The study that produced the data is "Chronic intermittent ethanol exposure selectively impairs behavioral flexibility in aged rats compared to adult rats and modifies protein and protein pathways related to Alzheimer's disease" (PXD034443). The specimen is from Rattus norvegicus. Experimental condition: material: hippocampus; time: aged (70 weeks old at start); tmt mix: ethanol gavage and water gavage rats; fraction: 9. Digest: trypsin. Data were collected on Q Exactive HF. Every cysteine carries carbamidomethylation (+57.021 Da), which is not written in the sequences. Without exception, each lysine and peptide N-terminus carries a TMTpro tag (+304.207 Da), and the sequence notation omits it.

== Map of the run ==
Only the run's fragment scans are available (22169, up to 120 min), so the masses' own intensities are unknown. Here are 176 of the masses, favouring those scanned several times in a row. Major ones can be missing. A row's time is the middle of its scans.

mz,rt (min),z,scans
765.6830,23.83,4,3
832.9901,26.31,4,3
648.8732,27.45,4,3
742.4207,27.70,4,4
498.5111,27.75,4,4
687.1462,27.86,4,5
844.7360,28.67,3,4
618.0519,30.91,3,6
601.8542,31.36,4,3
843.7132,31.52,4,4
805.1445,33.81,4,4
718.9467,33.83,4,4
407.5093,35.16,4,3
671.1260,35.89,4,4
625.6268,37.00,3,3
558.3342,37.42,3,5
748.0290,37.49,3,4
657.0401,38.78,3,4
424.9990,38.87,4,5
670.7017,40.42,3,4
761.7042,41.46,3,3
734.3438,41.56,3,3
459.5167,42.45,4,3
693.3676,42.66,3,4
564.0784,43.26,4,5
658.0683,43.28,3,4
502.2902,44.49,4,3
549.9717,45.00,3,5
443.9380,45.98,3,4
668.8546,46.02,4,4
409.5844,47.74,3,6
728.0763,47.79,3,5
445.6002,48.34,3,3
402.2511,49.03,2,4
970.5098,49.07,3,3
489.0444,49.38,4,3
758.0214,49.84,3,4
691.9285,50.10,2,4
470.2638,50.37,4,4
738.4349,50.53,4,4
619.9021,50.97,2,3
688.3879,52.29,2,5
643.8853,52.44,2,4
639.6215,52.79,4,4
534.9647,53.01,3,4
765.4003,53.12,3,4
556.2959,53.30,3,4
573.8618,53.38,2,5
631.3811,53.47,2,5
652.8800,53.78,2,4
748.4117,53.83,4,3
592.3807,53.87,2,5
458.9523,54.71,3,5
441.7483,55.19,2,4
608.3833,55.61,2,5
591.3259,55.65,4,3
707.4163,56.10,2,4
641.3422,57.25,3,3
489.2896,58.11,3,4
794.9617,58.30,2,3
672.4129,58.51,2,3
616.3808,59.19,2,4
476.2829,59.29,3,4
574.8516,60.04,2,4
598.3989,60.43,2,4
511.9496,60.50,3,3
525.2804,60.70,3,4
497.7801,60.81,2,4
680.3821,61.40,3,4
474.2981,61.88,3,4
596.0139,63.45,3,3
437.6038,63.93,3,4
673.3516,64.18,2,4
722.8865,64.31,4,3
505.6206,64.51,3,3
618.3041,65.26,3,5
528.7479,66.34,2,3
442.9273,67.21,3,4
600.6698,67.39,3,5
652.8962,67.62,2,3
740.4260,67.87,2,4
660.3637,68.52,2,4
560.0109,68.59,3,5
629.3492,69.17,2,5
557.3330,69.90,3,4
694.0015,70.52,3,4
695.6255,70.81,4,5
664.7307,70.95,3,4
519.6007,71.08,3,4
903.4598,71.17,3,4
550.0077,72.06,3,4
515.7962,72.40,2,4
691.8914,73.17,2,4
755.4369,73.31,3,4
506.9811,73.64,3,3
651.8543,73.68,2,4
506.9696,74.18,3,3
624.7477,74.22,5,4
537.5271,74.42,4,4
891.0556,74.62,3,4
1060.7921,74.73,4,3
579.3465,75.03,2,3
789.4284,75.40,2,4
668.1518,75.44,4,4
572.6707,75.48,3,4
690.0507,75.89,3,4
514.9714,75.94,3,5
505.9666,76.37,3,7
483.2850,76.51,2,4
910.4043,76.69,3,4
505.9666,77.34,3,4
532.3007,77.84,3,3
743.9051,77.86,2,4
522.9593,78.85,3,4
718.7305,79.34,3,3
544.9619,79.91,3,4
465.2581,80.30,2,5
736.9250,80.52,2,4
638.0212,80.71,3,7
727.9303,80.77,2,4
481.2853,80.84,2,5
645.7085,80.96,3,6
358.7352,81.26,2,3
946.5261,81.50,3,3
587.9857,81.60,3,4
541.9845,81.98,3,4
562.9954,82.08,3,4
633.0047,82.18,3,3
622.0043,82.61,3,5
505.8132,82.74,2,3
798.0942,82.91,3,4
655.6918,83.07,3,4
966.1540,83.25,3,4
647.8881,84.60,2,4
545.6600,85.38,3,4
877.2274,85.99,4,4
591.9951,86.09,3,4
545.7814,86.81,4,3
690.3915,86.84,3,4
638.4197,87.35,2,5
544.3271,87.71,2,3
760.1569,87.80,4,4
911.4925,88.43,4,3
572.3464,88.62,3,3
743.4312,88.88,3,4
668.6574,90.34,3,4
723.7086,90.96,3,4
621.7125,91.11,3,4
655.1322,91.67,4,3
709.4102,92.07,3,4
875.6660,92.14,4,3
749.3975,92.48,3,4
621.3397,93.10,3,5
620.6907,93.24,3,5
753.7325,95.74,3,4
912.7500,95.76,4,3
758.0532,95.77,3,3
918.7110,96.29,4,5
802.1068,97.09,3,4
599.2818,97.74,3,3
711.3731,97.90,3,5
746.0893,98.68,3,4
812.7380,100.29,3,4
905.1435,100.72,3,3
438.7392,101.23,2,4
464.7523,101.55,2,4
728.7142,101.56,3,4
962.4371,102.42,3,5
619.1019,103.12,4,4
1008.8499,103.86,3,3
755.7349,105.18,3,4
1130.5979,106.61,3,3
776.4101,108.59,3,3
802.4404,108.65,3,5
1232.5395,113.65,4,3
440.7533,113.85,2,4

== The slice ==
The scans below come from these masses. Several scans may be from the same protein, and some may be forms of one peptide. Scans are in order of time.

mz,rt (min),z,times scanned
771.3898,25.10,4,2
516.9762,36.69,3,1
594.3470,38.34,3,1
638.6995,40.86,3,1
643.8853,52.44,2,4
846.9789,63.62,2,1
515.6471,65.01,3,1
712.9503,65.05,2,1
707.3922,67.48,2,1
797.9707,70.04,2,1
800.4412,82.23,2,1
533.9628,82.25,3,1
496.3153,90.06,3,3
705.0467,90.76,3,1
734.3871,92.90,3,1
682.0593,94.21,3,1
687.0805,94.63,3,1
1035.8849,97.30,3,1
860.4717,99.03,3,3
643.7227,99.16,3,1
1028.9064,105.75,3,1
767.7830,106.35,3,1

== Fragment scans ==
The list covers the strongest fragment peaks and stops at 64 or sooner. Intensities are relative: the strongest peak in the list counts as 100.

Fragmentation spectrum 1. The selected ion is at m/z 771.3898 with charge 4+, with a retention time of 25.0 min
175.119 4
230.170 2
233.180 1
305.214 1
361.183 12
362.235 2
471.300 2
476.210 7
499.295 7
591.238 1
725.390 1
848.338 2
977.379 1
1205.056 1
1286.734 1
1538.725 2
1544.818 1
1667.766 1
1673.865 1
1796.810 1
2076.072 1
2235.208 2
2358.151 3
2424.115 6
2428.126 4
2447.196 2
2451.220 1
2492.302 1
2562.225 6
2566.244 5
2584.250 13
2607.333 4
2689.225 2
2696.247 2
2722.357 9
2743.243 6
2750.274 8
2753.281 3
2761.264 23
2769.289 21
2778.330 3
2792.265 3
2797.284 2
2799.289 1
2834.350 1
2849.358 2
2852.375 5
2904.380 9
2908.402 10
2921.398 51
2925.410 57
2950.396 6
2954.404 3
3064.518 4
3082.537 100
Best match: GHPEKEEEEKEQEDDGER [99%]
Protein: Calpain-15 (Capn15, A0A0G2KAS0)
Fragment matches: parent at 3082.537, y16 at 2584.250, y3 at 361.183, b17 at 2908.402, b15 at 2722.357, b2 at 499.295, y4 at 476.210, y16-H2O at 2566.244, b14 at 2607.333, y1 at 175.119, y14 at 2358.151, a2 at 471.300, y7 at 848.338, b1 at 362.235, b11 at 2235.208, y10 at 1538.725, y11 at 1667.766, y5 at 591.238, b6 at 1286.734, tag ion at 305.214, b9 at 1673.865, y8 at 977.379, y12 at 1796.810, b8 at 1544.818, b13 at 2492.302, b4 at 725.390

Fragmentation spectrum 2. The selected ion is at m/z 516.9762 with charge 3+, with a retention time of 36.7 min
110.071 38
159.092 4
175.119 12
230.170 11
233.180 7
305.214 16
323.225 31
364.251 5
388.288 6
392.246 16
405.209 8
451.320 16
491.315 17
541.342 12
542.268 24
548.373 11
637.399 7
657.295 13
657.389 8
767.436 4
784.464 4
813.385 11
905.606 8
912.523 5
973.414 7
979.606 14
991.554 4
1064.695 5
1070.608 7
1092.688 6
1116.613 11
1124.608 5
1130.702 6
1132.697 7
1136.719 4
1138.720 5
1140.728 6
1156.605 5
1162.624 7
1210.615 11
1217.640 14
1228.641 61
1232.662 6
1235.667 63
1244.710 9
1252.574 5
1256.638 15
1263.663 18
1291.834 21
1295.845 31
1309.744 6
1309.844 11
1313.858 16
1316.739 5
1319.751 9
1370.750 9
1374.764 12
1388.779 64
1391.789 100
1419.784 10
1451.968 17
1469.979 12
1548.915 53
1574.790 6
Best match: PRPEQWK [75%]
Protein: Aspartate aminotransferase, mitochondrial (Got2, P00507), if the peptide is right
Fragment matches: parent at 1548.915, y1 at 451.320, tag ion at 305.214, b2-NH3 at 541.342, y2 at 637.399, b5 at 912.523, y5 at 991.554, immonium W at 159.092, b4-NH3 at 767.436, b4 at 784.464

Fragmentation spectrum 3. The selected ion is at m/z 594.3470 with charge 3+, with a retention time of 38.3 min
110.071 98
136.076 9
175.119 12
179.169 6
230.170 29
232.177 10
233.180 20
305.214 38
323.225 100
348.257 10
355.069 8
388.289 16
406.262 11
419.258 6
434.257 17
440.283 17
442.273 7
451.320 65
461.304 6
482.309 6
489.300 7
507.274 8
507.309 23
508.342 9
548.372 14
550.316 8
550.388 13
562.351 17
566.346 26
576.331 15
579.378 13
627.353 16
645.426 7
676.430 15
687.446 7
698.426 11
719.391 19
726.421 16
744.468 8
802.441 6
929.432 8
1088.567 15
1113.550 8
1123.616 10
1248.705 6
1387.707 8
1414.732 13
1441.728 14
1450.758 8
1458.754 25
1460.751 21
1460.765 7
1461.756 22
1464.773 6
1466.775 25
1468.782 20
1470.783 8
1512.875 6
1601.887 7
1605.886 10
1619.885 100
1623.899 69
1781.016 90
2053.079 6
Best match: none found

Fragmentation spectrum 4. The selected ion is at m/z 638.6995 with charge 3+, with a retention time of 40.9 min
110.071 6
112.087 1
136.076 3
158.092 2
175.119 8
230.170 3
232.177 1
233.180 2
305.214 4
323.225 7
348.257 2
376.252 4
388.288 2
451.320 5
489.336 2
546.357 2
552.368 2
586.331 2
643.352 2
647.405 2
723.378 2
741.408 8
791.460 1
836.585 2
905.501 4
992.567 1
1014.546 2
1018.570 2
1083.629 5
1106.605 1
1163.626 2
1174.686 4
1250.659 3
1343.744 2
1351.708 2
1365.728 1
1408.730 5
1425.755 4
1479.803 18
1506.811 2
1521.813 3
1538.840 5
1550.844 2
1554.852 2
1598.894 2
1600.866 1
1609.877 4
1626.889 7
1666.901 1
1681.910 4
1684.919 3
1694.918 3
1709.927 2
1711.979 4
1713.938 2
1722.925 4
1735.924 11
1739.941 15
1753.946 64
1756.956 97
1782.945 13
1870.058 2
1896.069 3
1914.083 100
Best match: ALGTSGNLRPGPSGGLR [99%]
Protein: SH3 and multiple ankyrin repeat domains protein 1 (Shank1, Q9WV48)
Fragment matches: parent at 1914.083, y1 at 175.119, b15 at 1626.889, y16 at 1538.840, y15-NH3 at 1408.730, tag ion at 305.214, b9 at 1174.686, y15 at 1425.755, b7 at 905.501, b1 at 376.252, y13-NH3 at 1250.659, y16-NH3 at 1521.813, y8-NH3 at 723.378, a1 at 348.257, y12-NH3 at 1163.626, b4 at 647.405, b2 at 489.336, y7 at 643.352, y14-NH3 at 1351.708, b3 at 546.357, y6 at 586.331, y1-NH3 at 158.092, a15 at 1598.894, y11-NH3 at 1106.605, b6 at 791.460, y10-NH3 at 992.567, immonium R-NH3 at 112.087

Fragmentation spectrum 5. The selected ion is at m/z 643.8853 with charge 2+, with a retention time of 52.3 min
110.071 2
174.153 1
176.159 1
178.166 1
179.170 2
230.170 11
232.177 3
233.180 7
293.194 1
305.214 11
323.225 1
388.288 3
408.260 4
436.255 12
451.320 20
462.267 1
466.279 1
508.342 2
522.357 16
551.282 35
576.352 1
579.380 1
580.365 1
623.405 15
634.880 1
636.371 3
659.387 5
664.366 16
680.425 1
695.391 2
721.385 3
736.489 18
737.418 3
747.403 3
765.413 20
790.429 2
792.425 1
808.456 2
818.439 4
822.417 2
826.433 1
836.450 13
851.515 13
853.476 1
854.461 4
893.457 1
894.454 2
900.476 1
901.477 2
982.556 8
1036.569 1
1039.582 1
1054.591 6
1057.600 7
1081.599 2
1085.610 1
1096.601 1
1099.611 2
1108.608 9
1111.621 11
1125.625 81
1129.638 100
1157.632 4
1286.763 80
Best match: no peptide assigned

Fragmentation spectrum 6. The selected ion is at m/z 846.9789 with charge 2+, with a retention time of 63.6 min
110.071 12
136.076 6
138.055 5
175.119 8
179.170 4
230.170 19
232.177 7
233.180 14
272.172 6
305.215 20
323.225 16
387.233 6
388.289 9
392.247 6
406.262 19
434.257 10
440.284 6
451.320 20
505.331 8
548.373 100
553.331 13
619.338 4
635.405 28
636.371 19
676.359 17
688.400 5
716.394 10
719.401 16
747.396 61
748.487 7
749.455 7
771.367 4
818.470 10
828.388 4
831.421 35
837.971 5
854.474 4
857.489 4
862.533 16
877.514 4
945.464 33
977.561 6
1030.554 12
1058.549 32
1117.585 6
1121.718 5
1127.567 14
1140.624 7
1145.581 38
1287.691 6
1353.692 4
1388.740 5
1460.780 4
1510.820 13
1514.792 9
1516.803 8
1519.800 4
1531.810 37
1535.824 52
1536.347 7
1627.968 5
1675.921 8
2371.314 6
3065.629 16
Best match: TFYDNLSPK [99%]
Protein: 5'-nucleotidase, cytosolic IA (Nt5c1a, D3ZVD3)
Fragment matches: y2 at 548.373, b7 at 1145.581, b4 at 831.421, b5 at 945.464, b6 at 1058.549, y3 at 635.405, tag ion at 305.215, y1 at 451.320, b1 at 406.262, y5 at 862.533, b7-H2O at 1127.567, b2 at 553.331, a6 at 1030.554, b3 at 716.394, y7 at 1140.624, y4 at 748.487, y6 at 977.561, y8 at 1287.691, immonium Y at 136.076, a7 at 1117.585, parent-H2O²⁺ at 837.971, a3 at 688.400

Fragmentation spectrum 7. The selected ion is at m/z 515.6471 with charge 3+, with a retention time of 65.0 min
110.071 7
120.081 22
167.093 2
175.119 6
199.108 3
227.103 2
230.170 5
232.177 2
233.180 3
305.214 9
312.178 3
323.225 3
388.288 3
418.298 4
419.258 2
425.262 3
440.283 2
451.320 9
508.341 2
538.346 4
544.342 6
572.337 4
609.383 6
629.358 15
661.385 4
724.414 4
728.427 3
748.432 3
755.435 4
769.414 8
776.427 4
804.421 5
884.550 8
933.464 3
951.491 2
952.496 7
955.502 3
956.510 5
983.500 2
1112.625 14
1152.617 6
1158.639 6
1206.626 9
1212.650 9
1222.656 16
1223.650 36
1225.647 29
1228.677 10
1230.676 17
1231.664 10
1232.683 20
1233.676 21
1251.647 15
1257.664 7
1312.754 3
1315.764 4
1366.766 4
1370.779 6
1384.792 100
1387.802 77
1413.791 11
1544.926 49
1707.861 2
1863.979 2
Best match: no peptide assigned

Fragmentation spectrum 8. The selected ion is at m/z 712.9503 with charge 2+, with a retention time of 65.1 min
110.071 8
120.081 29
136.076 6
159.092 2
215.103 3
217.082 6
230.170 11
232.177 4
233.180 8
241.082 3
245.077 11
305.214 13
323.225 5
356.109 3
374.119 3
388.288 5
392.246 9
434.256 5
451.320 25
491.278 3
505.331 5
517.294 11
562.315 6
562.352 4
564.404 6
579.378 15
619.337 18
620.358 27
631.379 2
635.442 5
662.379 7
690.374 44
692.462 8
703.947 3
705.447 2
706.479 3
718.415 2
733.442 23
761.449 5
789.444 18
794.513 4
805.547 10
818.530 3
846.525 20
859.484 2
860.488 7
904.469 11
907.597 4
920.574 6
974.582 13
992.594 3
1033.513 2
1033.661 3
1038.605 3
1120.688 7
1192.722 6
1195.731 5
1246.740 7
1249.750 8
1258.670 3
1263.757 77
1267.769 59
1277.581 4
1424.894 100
Best match: SIDLIQK [35%]; alternatively SLDLIQK [30%]; alternatively SIDILQK [30%]
The I/L forms fit the peaks equally well.
Protein: Choline-phosphate cytidylyltransferase A (Pcyt1a, P19836)
Fragment matches under the best match: parent at 1424.894, b3 at 620.358, y1 at 451.320, b4 at 733.442, b5 at 846.525, y2 at 579.378, b6 at 974.582, tag ion at 305.214, y4 at 805.547, b1 at 392.246, y3 at 692.462, y5 at 920.574, b2 at 505.331, y2-NH3 at 562.352, a5 at 818.530, y6 at 1033.661, parent-H2O²⁺ at 703.947, a4 at 705.447

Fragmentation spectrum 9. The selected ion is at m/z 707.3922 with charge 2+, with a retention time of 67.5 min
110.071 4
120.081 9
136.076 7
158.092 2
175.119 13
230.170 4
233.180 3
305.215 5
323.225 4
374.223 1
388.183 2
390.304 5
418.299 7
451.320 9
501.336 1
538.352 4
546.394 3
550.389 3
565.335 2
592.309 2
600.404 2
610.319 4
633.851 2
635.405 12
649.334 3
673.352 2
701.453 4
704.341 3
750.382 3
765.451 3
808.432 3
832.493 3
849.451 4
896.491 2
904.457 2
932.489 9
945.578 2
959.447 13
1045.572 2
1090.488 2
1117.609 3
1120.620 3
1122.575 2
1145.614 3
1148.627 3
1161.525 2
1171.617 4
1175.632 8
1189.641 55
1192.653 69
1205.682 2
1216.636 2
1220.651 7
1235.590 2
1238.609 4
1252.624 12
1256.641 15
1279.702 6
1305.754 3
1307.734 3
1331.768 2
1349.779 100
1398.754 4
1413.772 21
Best match: LM[Oxidation]VTMLTER [90%]
Protein: Liprin-alpha-3 (Ppfia3, Q91Z79)
Fragment matches: parent at 1413.772, y1 at 175.119, y8-CH4SO at 932.489, b1 at 418.299, tag ion at 305.215, a1 at 390.304, y7 at 849.451, b4-CH4SO at 701.453, b5-CH4SO at 832.493, b4 at 765.451, y5 at 649.334, y6 at 750.382, b6-CH4SO at 945.578, b5 at 896.491, y3-NH3 at 388.183, b3-CH4SO at 600.404, y1-NH3 at 158.092, b2 at 565.335, b2-CH4SO at 501.336

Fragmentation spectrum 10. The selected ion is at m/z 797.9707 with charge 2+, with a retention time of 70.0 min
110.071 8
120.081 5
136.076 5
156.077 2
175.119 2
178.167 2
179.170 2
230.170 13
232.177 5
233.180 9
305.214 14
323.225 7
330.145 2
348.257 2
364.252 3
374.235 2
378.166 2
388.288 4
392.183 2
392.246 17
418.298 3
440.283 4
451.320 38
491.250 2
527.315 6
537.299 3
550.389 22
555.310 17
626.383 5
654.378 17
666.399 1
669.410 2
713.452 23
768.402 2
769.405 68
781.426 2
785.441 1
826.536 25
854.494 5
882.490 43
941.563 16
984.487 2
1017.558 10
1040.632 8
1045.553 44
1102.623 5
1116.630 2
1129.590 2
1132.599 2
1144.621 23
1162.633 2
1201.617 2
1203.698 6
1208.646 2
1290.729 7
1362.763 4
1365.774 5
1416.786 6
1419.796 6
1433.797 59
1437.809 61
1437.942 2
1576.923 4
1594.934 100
Best match: SYVDLYVK [99%]
Protein: DNA topoisomerase 2 (Top2b, A0A8I5Y7L4)
Fragment matches: parent at 1594.934, b4 at 769.405, b6 at 1045.553, b5 at 882.490, y1 at 451.320, y4 at 826.536, y3 at 713.452, b7 at 1144.621, y2 at 550.389, b2 at 555.310, b3 at 654.378, b1 at 392.246, y5 at 941.563, tag ion at 305.214, a6 at 1017.558, y6 at 1040.632, y7 at 1203.698, a2 at 527.315, a3 at 626.383, immonium Y at 136.076, a5 at 854.494, a1 at 364.252, b2-H2O at 537.299, a7 at 1116.630, internal YVDL at 491.250, internal YVD at 378.166, internal DLY at 392.183

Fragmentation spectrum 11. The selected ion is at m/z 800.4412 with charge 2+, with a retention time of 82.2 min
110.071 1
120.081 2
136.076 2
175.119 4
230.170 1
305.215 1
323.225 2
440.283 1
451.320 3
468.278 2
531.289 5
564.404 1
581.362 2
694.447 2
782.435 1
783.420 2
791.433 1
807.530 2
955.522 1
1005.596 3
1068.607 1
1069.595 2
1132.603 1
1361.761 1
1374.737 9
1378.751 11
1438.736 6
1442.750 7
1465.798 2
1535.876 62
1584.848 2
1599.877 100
Best match: YLLLM[Oxidation]DLQDR [90%]
Protein: NADP-dependent malic enzyme (Me1, P13697)
Fragment matches: parent at 1599.877, y4 at 531.289, y1 at 175.119, b6-CH4SO at 1005.596, b3 at 694.447, b1 at 468.278, b2 at 581.362, b4 at 807.530, b6 at 1069.595, immonium Y at 136.076, tag ion at 305.215, y9-CH4SO at 1068.607, a1 at 440.283, y9 at 1132.603, b9-CH4SO at 1361.761, parent-H2O²⁺ at 791.433, y8-CH4SO at 955.522

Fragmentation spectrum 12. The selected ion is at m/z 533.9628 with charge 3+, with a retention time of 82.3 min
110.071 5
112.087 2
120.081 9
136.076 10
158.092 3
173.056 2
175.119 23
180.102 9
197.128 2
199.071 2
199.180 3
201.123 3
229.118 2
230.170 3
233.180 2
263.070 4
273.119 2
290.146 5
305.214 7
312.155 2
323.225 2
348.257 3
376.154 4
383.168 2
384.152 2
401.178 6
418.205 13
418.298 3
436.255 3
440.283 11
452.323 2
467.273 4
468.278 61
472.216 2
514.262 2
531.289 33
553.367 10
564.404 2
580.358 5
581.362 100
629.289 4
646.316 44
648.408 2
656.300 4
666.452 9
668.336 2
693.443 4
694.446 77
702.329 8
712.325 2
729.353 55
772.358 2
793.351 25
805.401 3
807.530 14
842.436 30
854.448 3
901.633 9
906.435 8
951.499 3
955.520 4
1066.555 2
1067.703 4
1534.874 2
Same neutral mass as scan 11, in a different charge state and at about the same time. Recurring here: that scan's b1, b2, b3, b4, y1 and y4.
Best match: YLLLM[Oxidation]DLQDR [99%]
Protein: NADP-dependent malic enzyme (Me1, P13697)
Fragment matches: b2 at 581.362, b3 at 694.446, b1 at 468.278, y6-CH4SO at 729.353, y5 at 646.316, y4 at 531.289, y7-CH4SO at 842.436, y6 at 793.351, y1 at 175.119, b4 at 807.530, y3 at 418.205, a1 at 440.283, immonium Y at 136.076, a2 at 553.367, a3 at 666.452, y7 at 906.435, tag ion at 305.214, y3-NH3 at 401.178, y2 at 290.146, internal M[Oxidation]D at 263.070, y8-CH4SO at 955.520, internal LM[Oxidation]D at 376.154, y5-NH3 at 629.289, internal DL-CO at 201.123, y1-NH3 at 158.092, y2-NH3 at 273.119, y4-NH3 at 514.262, internal DL at 229.118, immonium R-NH3 at 112.087

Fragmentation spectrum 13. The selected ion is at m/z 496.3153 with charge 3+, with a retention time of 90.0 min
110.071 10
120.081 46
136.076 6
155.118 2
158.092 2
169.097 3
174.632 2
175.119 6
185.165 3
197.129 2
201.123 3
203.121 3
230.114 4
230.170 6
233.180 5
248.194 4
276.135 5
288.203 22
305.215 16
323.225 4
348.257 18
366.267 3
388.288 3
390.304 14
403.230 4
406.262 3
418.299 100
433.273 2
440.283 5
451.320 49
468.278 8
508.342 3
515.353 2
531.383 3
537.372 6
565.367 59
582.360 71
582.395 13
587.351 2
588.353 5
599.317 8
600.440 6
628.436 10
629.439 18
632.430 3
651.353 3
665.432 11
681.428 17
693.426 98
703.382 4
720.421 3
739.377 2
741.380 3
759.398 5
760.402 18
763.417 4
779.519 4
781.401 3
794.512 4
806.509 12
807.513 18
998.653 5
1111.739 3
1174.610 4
Best match: LFQLVMK [99%]
Protein: WD repeat domain 47 (Wdr47, G3V9M3)
Fragment matches: b1 at 418.299, b3 at 693.426, y2 at 582.360, b2 at 565.367, y1 at 451.320, immonium F at 120.081, y3 at 681.428, tag ion at 305.215, a1 at 390.304, b4 at 806.509, a3 at 665.432, a2 at 537.372, internal FQ at 276.135, y4 at 794.512
Likely also present: LPLVGDAIDLR, 3+, precursor 495.97. Ions: y1 at 175.119, y2 at 288.203, y3 at 403.230, b2 at 515.353, y5 at 587.351, b3 at 628.436, y7 at 759.398

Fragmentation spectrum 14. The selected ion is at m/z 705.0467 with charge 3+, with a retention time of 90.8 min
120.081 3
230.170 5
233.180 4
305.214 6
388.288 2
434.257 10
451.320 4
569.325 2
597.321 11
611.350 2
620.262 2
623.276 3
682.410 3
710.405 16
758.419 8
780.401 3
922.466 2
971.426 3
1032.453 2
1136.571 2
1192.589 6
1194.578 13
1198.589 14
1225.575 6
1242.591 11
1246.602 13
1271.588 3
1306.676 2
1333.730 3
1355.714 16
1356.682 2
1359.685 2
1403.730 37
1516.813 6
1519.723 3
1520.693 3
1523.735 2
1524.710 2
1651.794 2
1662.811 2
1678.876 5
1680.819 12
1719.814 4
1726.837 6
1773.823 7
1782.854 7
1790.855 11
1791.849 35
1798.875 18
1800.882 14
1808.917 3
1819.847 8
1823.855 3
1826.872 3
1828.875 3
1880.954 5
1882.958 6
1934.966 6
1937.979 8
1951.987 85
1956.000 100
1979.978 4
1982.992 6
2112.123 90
Best match: EYLPIGGLADFCK plus a sodium ion in place of a proton (+21.982 Da), site not determined [90%]
Protein: Aspartate aminotransferase, mitochondrial (Got2, P00507)
Fragment matches: y10 at 1403.730, b3 at 710.405, b10 at 1355.714, b2 at 597.321, b1 at 434.257, y3 at 758.419, y11 at 1516.813, tag ion at 305.214, y1 at 451.320, a3 at 682.410, immonium F at 120.081, y2 at 611.350, b12 at 1662.811, y9 at 1306.676, y7 at 1136.571, a2 at 569.325

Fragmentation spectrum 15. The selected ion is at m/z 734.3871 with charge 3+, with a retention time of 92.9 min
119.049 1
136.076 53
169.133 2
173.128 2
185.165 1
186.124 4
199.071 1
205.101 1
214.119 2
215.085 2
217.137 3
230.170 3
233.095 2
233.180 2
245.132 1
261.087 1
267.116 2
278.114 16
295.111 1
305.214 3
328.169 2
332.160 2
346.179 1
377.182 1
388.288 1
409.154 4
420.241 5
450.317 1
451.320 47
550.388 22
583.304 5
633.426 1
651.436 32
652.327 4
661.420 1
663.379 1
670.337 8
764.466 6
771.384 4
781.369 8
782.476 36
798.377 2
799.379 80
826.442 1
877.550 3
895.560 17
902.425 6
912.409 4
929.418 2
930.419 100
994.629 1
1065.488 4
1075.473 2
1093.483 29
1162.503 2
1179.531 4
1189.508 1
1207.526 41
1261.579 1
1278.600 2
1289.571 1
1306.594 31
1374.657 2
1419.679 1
Best match: DYSEMYNVIMTVK [99%]
Protein: Sodium-dependent neutral amino acid transporter SLC6A17 (Slc6a17, P31662)
Fragment matches: b5 at 930.419, b4 at 799.379, immonium Y at 136.076, y1 at 451.320, b7 at 1207.526, y4 at 782.476, y3 at 651.436, b8 at 1306.594, b6 at 1093.483, y2 at 550.388, y5 at 895.560, internal YN at 278.114, b4-H2O at 781.369, b3 at 670.337, y4-H2O at 764.466, a5 at 902.425, b2 at 583.304, b1 at 420.241, b5-H2O at 912.409, internal MYN at 409.154, b3-H2O at 652.327, a7 at 1179.531, a4 at 771.384, a6 at 1065.488, internal NV-CO at 186.124, internal IM-CO at 217.137, y5-H2O at 877.550, tag ion at 305.214, internal MY-CO at 267.116, internal NV at 214.119, internal MT at 233.095, a8 at 1278.600, b6-H2O at 1075.473, internal IMT-H2O at 328.169, internal MT-H2O at 215.085, y3-H2O at 633.426, b7-H2O at 1189.508, y6 at 994.629, internal YNV at 377.182, internal IM at 245.132, internal MY at 295.111, internal MT-CO at 205.101, internal IMT at 346.179, b9 at 1419.679, b8-NH3 at 1289.571

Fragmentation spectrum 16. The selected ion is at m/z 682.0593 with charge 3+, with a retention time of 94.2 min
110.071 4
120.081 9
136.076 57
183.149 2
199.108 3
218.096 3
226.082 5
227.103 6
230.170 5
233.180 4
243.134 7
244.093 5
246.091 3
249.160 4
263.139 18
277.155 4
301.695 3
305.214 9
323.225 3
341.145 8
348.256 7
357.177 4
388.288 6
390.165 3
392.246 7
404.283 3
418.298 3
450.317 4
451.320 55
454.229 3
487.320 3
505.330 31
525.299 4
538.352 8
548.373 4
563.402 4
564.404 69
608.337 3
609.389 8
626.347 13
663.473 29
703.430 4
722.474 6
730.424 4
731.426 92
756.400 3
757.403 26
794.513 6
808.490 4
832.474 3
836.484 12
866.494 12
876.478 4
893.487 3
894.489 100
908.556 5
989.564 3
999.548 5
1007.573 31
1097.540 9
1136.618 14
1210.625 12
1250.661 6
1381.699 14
Best match: SLPEYLENMVIK [99%]
Protein: THO complex subunit 1 (Thoc1, A0ABK0LAE4)
Fragment matches: b5 at 894.489, b4 at 731.426, y2 at 564.404, immonium Y at 136.076, y1 at 451.320, b6 at 1007.573, b2 at 505.330, y3 at 663.473, b7 at 1136.618, b9 at 1381.699, a5 at 866.494, tag ion at 305.214, internal LE at 243.134, b1 at 392.246, internal PE at 227.103, b8 at 1250.661, y4 at 794.513, y5 at 908.556, internal EN at 244.093, internal EN-H2O at 226.082, a4 at 703.430, internal LEN at 357.177, b5-H2O at 876.478, internal YL-CO at 249.160, internal YL at 277.155, internal NM at 246.091, b2-H2O at 487.320, internal PE-CO at 199.108, b6-H2O at 989.564, internal PEY at 390.165, internal NM-CO at 218.096

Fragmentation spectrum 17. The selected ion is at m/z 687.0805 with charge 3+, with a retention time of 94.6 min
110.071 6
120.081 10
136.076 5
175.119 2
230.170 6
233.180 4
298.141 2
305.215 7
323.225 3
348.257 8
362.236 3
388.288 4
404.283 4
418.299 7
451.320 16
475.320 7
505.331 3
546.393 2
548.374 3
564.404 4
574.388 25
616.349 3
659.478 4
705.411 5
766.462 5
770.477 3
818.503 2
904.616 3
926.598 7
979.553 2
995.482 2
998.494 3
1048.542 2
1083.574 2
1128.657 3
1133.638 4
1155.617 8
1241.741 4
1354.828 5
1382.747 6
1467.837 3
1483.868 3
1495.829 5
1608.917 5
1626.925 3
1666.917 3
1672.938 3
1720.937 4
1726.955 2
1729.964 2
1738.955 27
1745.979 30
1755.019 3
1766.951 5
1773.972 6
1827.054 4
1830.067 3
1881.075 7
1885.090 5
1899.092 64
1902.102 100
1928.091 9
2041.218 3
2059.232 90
Best match: GTIEILSDVQLIK and a sodium ion in place of a proton (+21.982 Da), position not fixed by the fragments [40%]
Protein: Large ribosomal subunit protein uL10 (Rplp0, P19945), if the peptide is right
Fragment matches: parent at 2059.232, y1 at 451.320, b8 at 1155.617, tag ion at 305.215, b10 at 1382.747, b11 at 1495.829, b4 at 705.411, y9 at 1354.828, b12 at 1608.917, y8 at 1241.741, y2 at 564.404, y3-H2O at 659.478, y7 at 1128.657, y10 at 1483.868, a3 at 548.374, a11 at 1467.837, y5 at 904.616, b1 at 362.236, y2-H2O at 546.393

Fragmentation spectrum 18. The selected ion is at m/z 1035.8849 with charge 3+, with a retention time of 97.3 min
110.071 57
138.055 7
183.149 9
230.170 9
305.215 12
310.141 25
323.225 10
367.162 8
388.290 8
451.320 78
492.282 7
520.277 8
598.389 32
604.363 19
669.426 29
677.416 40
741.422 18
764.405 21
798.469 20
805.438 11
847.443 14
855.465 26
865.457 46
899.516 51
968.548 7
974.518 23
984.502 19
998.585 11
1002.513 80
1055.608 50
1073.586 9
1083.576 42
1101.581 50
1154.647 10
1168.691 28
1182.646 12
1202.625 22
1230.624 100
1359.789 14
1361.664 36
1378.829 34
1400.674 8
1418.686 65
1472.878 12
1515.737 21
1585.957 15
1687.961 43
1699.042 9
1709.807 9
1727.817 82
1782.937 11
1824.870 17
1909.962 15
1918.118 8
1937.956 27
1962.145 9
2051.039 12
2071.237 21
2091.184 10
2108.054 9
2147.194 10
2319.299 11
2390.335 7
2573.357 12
Best match: SWWTHVEMGPPDPILGVTEAFK [99%]
Protein: Aspartate aminotransferase, mitochondrial (Got2, P00507)
Fragment matches: b7 at 1230.624, b12 at 1727.817, b5 at 1002.513, y1 at 451.320, b9 at 1418.686, immonium H at 110.071, y5 at 899.516, b6 at 1101.581, y7 at 1055.608, b4 at 865.457, y13 at 1687.961, b6-H2O at 1083.576, b8 at 1361.664, y10 at 1378.829, y2 at 598.389, y3 at 669.426, y8 at 1168.691, b14 at 1937.956, internal PPD at 310.141, a5 at 974.518, a7 at 1202.625, b10 at 1515.737, b3 at 764.405, y4 at 798.469, b5-H2O at 984.502, b13 at 1824.870, a14 at 1909.962, b4-H2O at 847.443, b15 at 2051.039, tag ion at 305.215, y6 at 998.585, b12-H2O at 1709.807, b16 at 2108.054, a6 at 1073.586, internal GPPD at 367.162, internal PPDPI at 520.277, b9-H2O at 1400.674

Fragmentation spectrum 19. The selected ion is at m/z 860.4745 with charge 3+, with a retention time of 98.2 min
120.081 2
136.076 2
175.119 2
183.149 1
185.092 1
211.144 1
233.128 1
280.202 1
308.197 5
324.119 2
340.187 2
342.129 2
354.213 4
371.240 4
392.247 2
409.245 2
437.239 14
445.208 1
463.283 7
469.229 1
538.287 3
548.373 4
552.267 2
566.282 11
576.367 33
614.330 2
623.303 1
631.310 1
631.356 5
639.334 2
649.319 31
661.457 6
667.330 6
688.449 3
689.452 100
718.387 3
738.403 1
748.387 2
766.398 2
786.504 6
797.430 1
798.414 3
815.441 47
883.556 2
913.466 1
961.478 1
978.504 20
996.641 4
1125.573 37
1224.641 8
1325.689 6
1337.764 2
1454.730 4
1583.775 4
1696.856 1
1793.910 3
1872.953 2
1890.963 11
Best match: SALIPPLEETVFYPSPYPVR [99%]
Protein: Presenilin-associated rhomboid-like protein, mitochondrial (Parl, Q3B8P0)
Fragment matches: b4 at 689.452, y7 at 815.441, y9 at 1125.573, b3 at 576.367, y8 at 978.504, internal PPLE at 437.239, internal PPLEE at 566.282, y16 at 1890.963, y10 at 1224.641, b2 at 463.283, y11 at 1325.689, b5 at 786.504, internal PPLEET at 667.330, a4 at 661.457, internal IPP at 308.197, y5 at 631.356, y12 at 1454.730, b7 at 996.641, y3 at 371.240, y3-NH3 at 354.213, a3 at 548.373, y13 at 1583.775, y6 at 718.387, y15 at 1793.910, y7-NH3 at 798.414, y1 at 175.119, b6 at 883.556, internal PLE at 340.187, b1 at 392.247, y5-NH3 at 614.330, b10-H2O at 1337.764, immonium Y at 136.076, immonium F at 120.081, y16-H2O at 1872.953, y14 at 1696.856, internal IP-CO at 183.149, y8-NH3 at 961.478, internal PLEE at 469.229, internal IP at 211.144, internal PS at 185.092, internal YPSP at 445.208, y7-H2O at 797.430

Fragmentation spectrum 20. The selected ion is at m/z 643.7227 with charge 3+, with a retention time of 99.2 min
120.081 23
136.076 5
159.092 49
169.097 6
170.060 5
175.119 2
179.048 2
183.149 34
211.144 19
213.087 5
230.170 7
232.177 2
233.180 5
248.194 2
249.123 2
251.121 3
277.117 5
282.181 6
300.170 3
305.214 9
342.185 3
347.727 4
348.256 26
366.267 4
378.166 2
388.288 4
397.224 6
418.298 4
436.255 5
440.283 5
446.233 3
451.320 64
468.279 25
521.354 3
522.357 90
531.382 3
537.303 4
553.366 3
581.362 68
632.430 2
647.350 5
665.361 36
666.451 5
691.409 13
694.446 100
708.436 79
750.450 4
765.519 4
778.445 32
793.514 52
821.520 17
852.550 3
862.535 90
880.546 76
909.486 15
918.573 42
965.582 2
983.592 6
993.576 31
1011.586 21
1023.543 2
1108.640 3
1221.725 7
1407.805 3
Best match: YLLVSMPLWAK [99%]
Protein: Focadhesin (Focad, F1LU27)
Fragment matches: b3 at 694.446, y2 at 522.357, b5-H2O at 862.535, y3 at 708.436, b5 at 880.546, b2 at 581.362, y1 at 451.320, b4 at 793.514, immonium W at 159.092, y5 at 918.573, internal PL-CO at 183.149, b6-H2O at 993.576, b1 at 468.279, b6 at 1011.586, internal PL at 211.144, y4 at 821.520, y3-NH3 at 691.409, tag ion at 305.214, b8 at 1221.725, internal PLW at 397.224, a6 at 983.592, a3 at 666.451, immonium Y at 136.076, a1 at 440.283, a4 at 765.519, a2 at 553.366, a5 at 852.550, b9 at 1407.805, b7 at 1108.640, internal LW at 300.170, internal MPL at 342.185

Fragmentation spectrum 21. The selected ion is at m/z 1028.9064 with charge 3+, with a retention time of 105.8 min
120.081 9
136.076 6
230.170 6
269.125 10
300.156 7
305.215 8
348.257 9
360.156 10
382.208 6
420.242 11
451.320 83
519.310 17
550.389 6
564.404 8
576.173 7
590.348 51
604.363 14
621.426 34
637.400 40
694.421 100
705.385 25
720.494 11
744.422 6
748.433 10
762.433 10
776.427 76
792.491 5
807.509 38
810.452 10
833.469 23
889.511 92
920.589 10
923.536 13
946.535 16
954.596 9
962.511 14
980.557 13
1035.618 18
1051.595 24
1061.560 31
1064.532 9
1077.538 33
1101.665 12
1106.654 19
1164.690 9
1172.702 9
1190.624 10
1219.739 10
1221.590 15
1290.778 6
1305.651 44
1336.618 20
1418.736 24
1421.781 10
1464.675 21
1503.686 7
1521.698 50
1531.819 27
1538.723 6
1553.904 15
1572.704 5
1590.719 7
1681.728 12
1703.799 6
Best match: GIETGAEDIDILPNGLAFFSVGLK [99%]
Protein: Serum paraoxonase/arylesterase 2 (Pon2, Q6AXM8)
Fragment matches: y1 at 451.320, b10 at 1305.651, y3 at 621.426, b8 at 1077.538, b12 at 1531.819, b11 at 1418.736, b6 at 833.469, y12 at 1553.904, b3 at 604.363, b7 at 962.511, y7 at 1101.665, y4 at 720.494, b9 at 1190.624, b5 at 762.433, internal PNG at 269.125, y8 at 1172.702, immonium F at 120.081, y6 at 954.596, tag ion at 305.215, y2 at 564.404, internal LPNG at 382.208, b5-H2O at 744.422

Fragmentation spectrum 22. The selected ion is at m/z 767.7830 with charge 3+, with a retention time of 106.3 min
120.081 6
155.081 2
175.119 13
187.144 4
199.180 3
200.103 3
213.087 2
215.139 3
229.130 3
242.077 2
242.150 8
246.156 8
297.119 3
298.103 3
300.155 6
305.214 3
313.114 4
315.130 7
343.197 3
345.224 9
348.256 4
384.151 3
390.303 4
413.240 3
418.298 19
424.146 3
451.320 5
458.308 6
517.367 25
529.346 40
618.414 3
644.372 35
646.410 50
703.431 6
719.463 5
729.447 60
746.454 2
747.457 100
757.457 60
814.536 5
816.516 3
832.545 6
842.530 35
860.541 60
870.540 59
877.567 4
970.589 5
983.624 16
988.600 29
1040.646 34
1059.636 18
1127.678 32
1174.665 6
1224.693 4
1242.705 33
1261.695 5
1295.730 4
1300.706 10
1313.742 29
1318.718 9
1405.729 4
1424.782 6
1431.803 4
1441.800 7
Best match: LVETLQADSGLLLDALVAR [99%]
Protein: Nucleolar protein 3 (Nol3, Q62881)
Fragment matches: b4 at 747.457, y7 at 757.457, b5 at 860.541, b4-H2O at 729.447, y8 at 870.540, b3 at 646.410, y5 at 529.346, y6 at 644.372, b5-H2O at 842.530, y10 at 1040.646, y12 at 1242.705, y11 at 1127.678, b6 at 988.600, y13 at 1313.742, b2 at 517.367, b1 at 418.298, b7 at 1059.636, y9 at 983.624, y1 at 175.119, b10-H2O at 1300.706, b10 at 1318.718, y3 at 345.224, y2 at 246.156, internal LQ at 242.150, y14 at 1441.800, internal QAD at 315.130, internal LDA at 300.155, y4 at 458.308, a5 at 832.545, b8 at 1174.665, y14-NH3 at 1424.782, a4 at 719.463, b9 at 1261.695, b6-H2O at 970.589, y12-H2O at 1224.693, y13-H2O at 1295.730, a1 at 390.303, internal TL-CO at 187.144, b11 at 1431.803, internal LLDA at 413.240, internal QA at 200.103, y2-NH3 at 229.130, tag ion at 305.214, a3 at 618.414, internal TL at 215.139, internal TLQ at 343.197

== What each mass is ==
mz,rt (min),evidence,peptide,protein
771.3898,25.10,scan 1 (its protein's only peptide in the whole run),GHPEKEEEEKEQEDDGER,Capn15 (rests on one peptide)
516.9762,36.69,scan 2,PRPEQWK (uncertain),"Got2, if the peptide is right"
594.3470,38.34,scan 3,unassigned,-
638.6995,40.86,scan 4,ALGTSGNLRPGPSGGLR,Shank1
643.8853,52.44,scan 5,unassigned,-
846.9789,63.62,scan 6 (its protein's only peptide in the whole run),TFYDNLSPK,Nt5c1a (rests on one peptide)
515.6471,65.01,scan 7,unassigned,-
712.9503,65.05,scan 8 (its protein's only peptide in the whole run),SIDLIQK (I or L uncertain),Pcyt1a (rests on one peptide)
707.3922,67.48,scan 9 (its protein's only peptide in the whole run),LM[Oxidation]VTMLTER,Ppfia3 (rests on one peptide)
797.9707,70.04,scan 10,SYVDLYVK,Top2b
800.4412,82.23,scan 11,YLLLM[Oxidation]DLQDR,Me1
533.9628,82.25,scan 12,YLLLM[Oxidation]DLQDR,Me1
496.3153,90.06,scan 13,LFQLVMK,Wdr47
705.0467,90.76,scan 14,EYLPIGGLADFCK + a sodium ion in place of a proton (+21.982 Da) (site open),Got2
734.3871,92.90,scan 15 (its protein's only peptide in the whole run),DYSEMYNVIMTVK,Slc6a17 (rests on one peptide)
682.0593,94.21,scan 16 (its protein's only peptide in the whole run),SLPEYLENMVIK,Thoc1 (rests on one peptide)
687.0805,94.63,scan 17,GTIEILSDVQLIK with a sodium ion in place of a proton (+21.982 Da); the site is not settled (only a guess),"Rplp0, if the peptide is right"
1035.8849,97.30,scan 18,SWWTHVEMGPPDPILGVTEAFK,Got2
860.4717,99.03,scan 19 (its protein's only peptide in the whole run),SALIPPLEETVFYPSPYPVR,Parl (rests on one peptide)
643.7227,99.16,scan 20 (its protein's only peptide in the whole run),YLLVSMPLWAK,Focad (rests on one peptide)
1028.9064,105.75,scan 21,GIETGAEDIDILPNGLAFFSVGLK,Pon2
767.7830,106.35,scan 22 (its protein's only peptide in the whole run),LVETLQADSGLLLDALVAR,Nol3 (rests on one peptide)

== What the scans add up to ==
- Scans 14 and 18: 2 peptides of Aspartate aminotransferase, mitochondrial (Got2, P00507). These scans cover residues 31-52 and 95-107 of its 430 residues. Scan 2 may belong here too.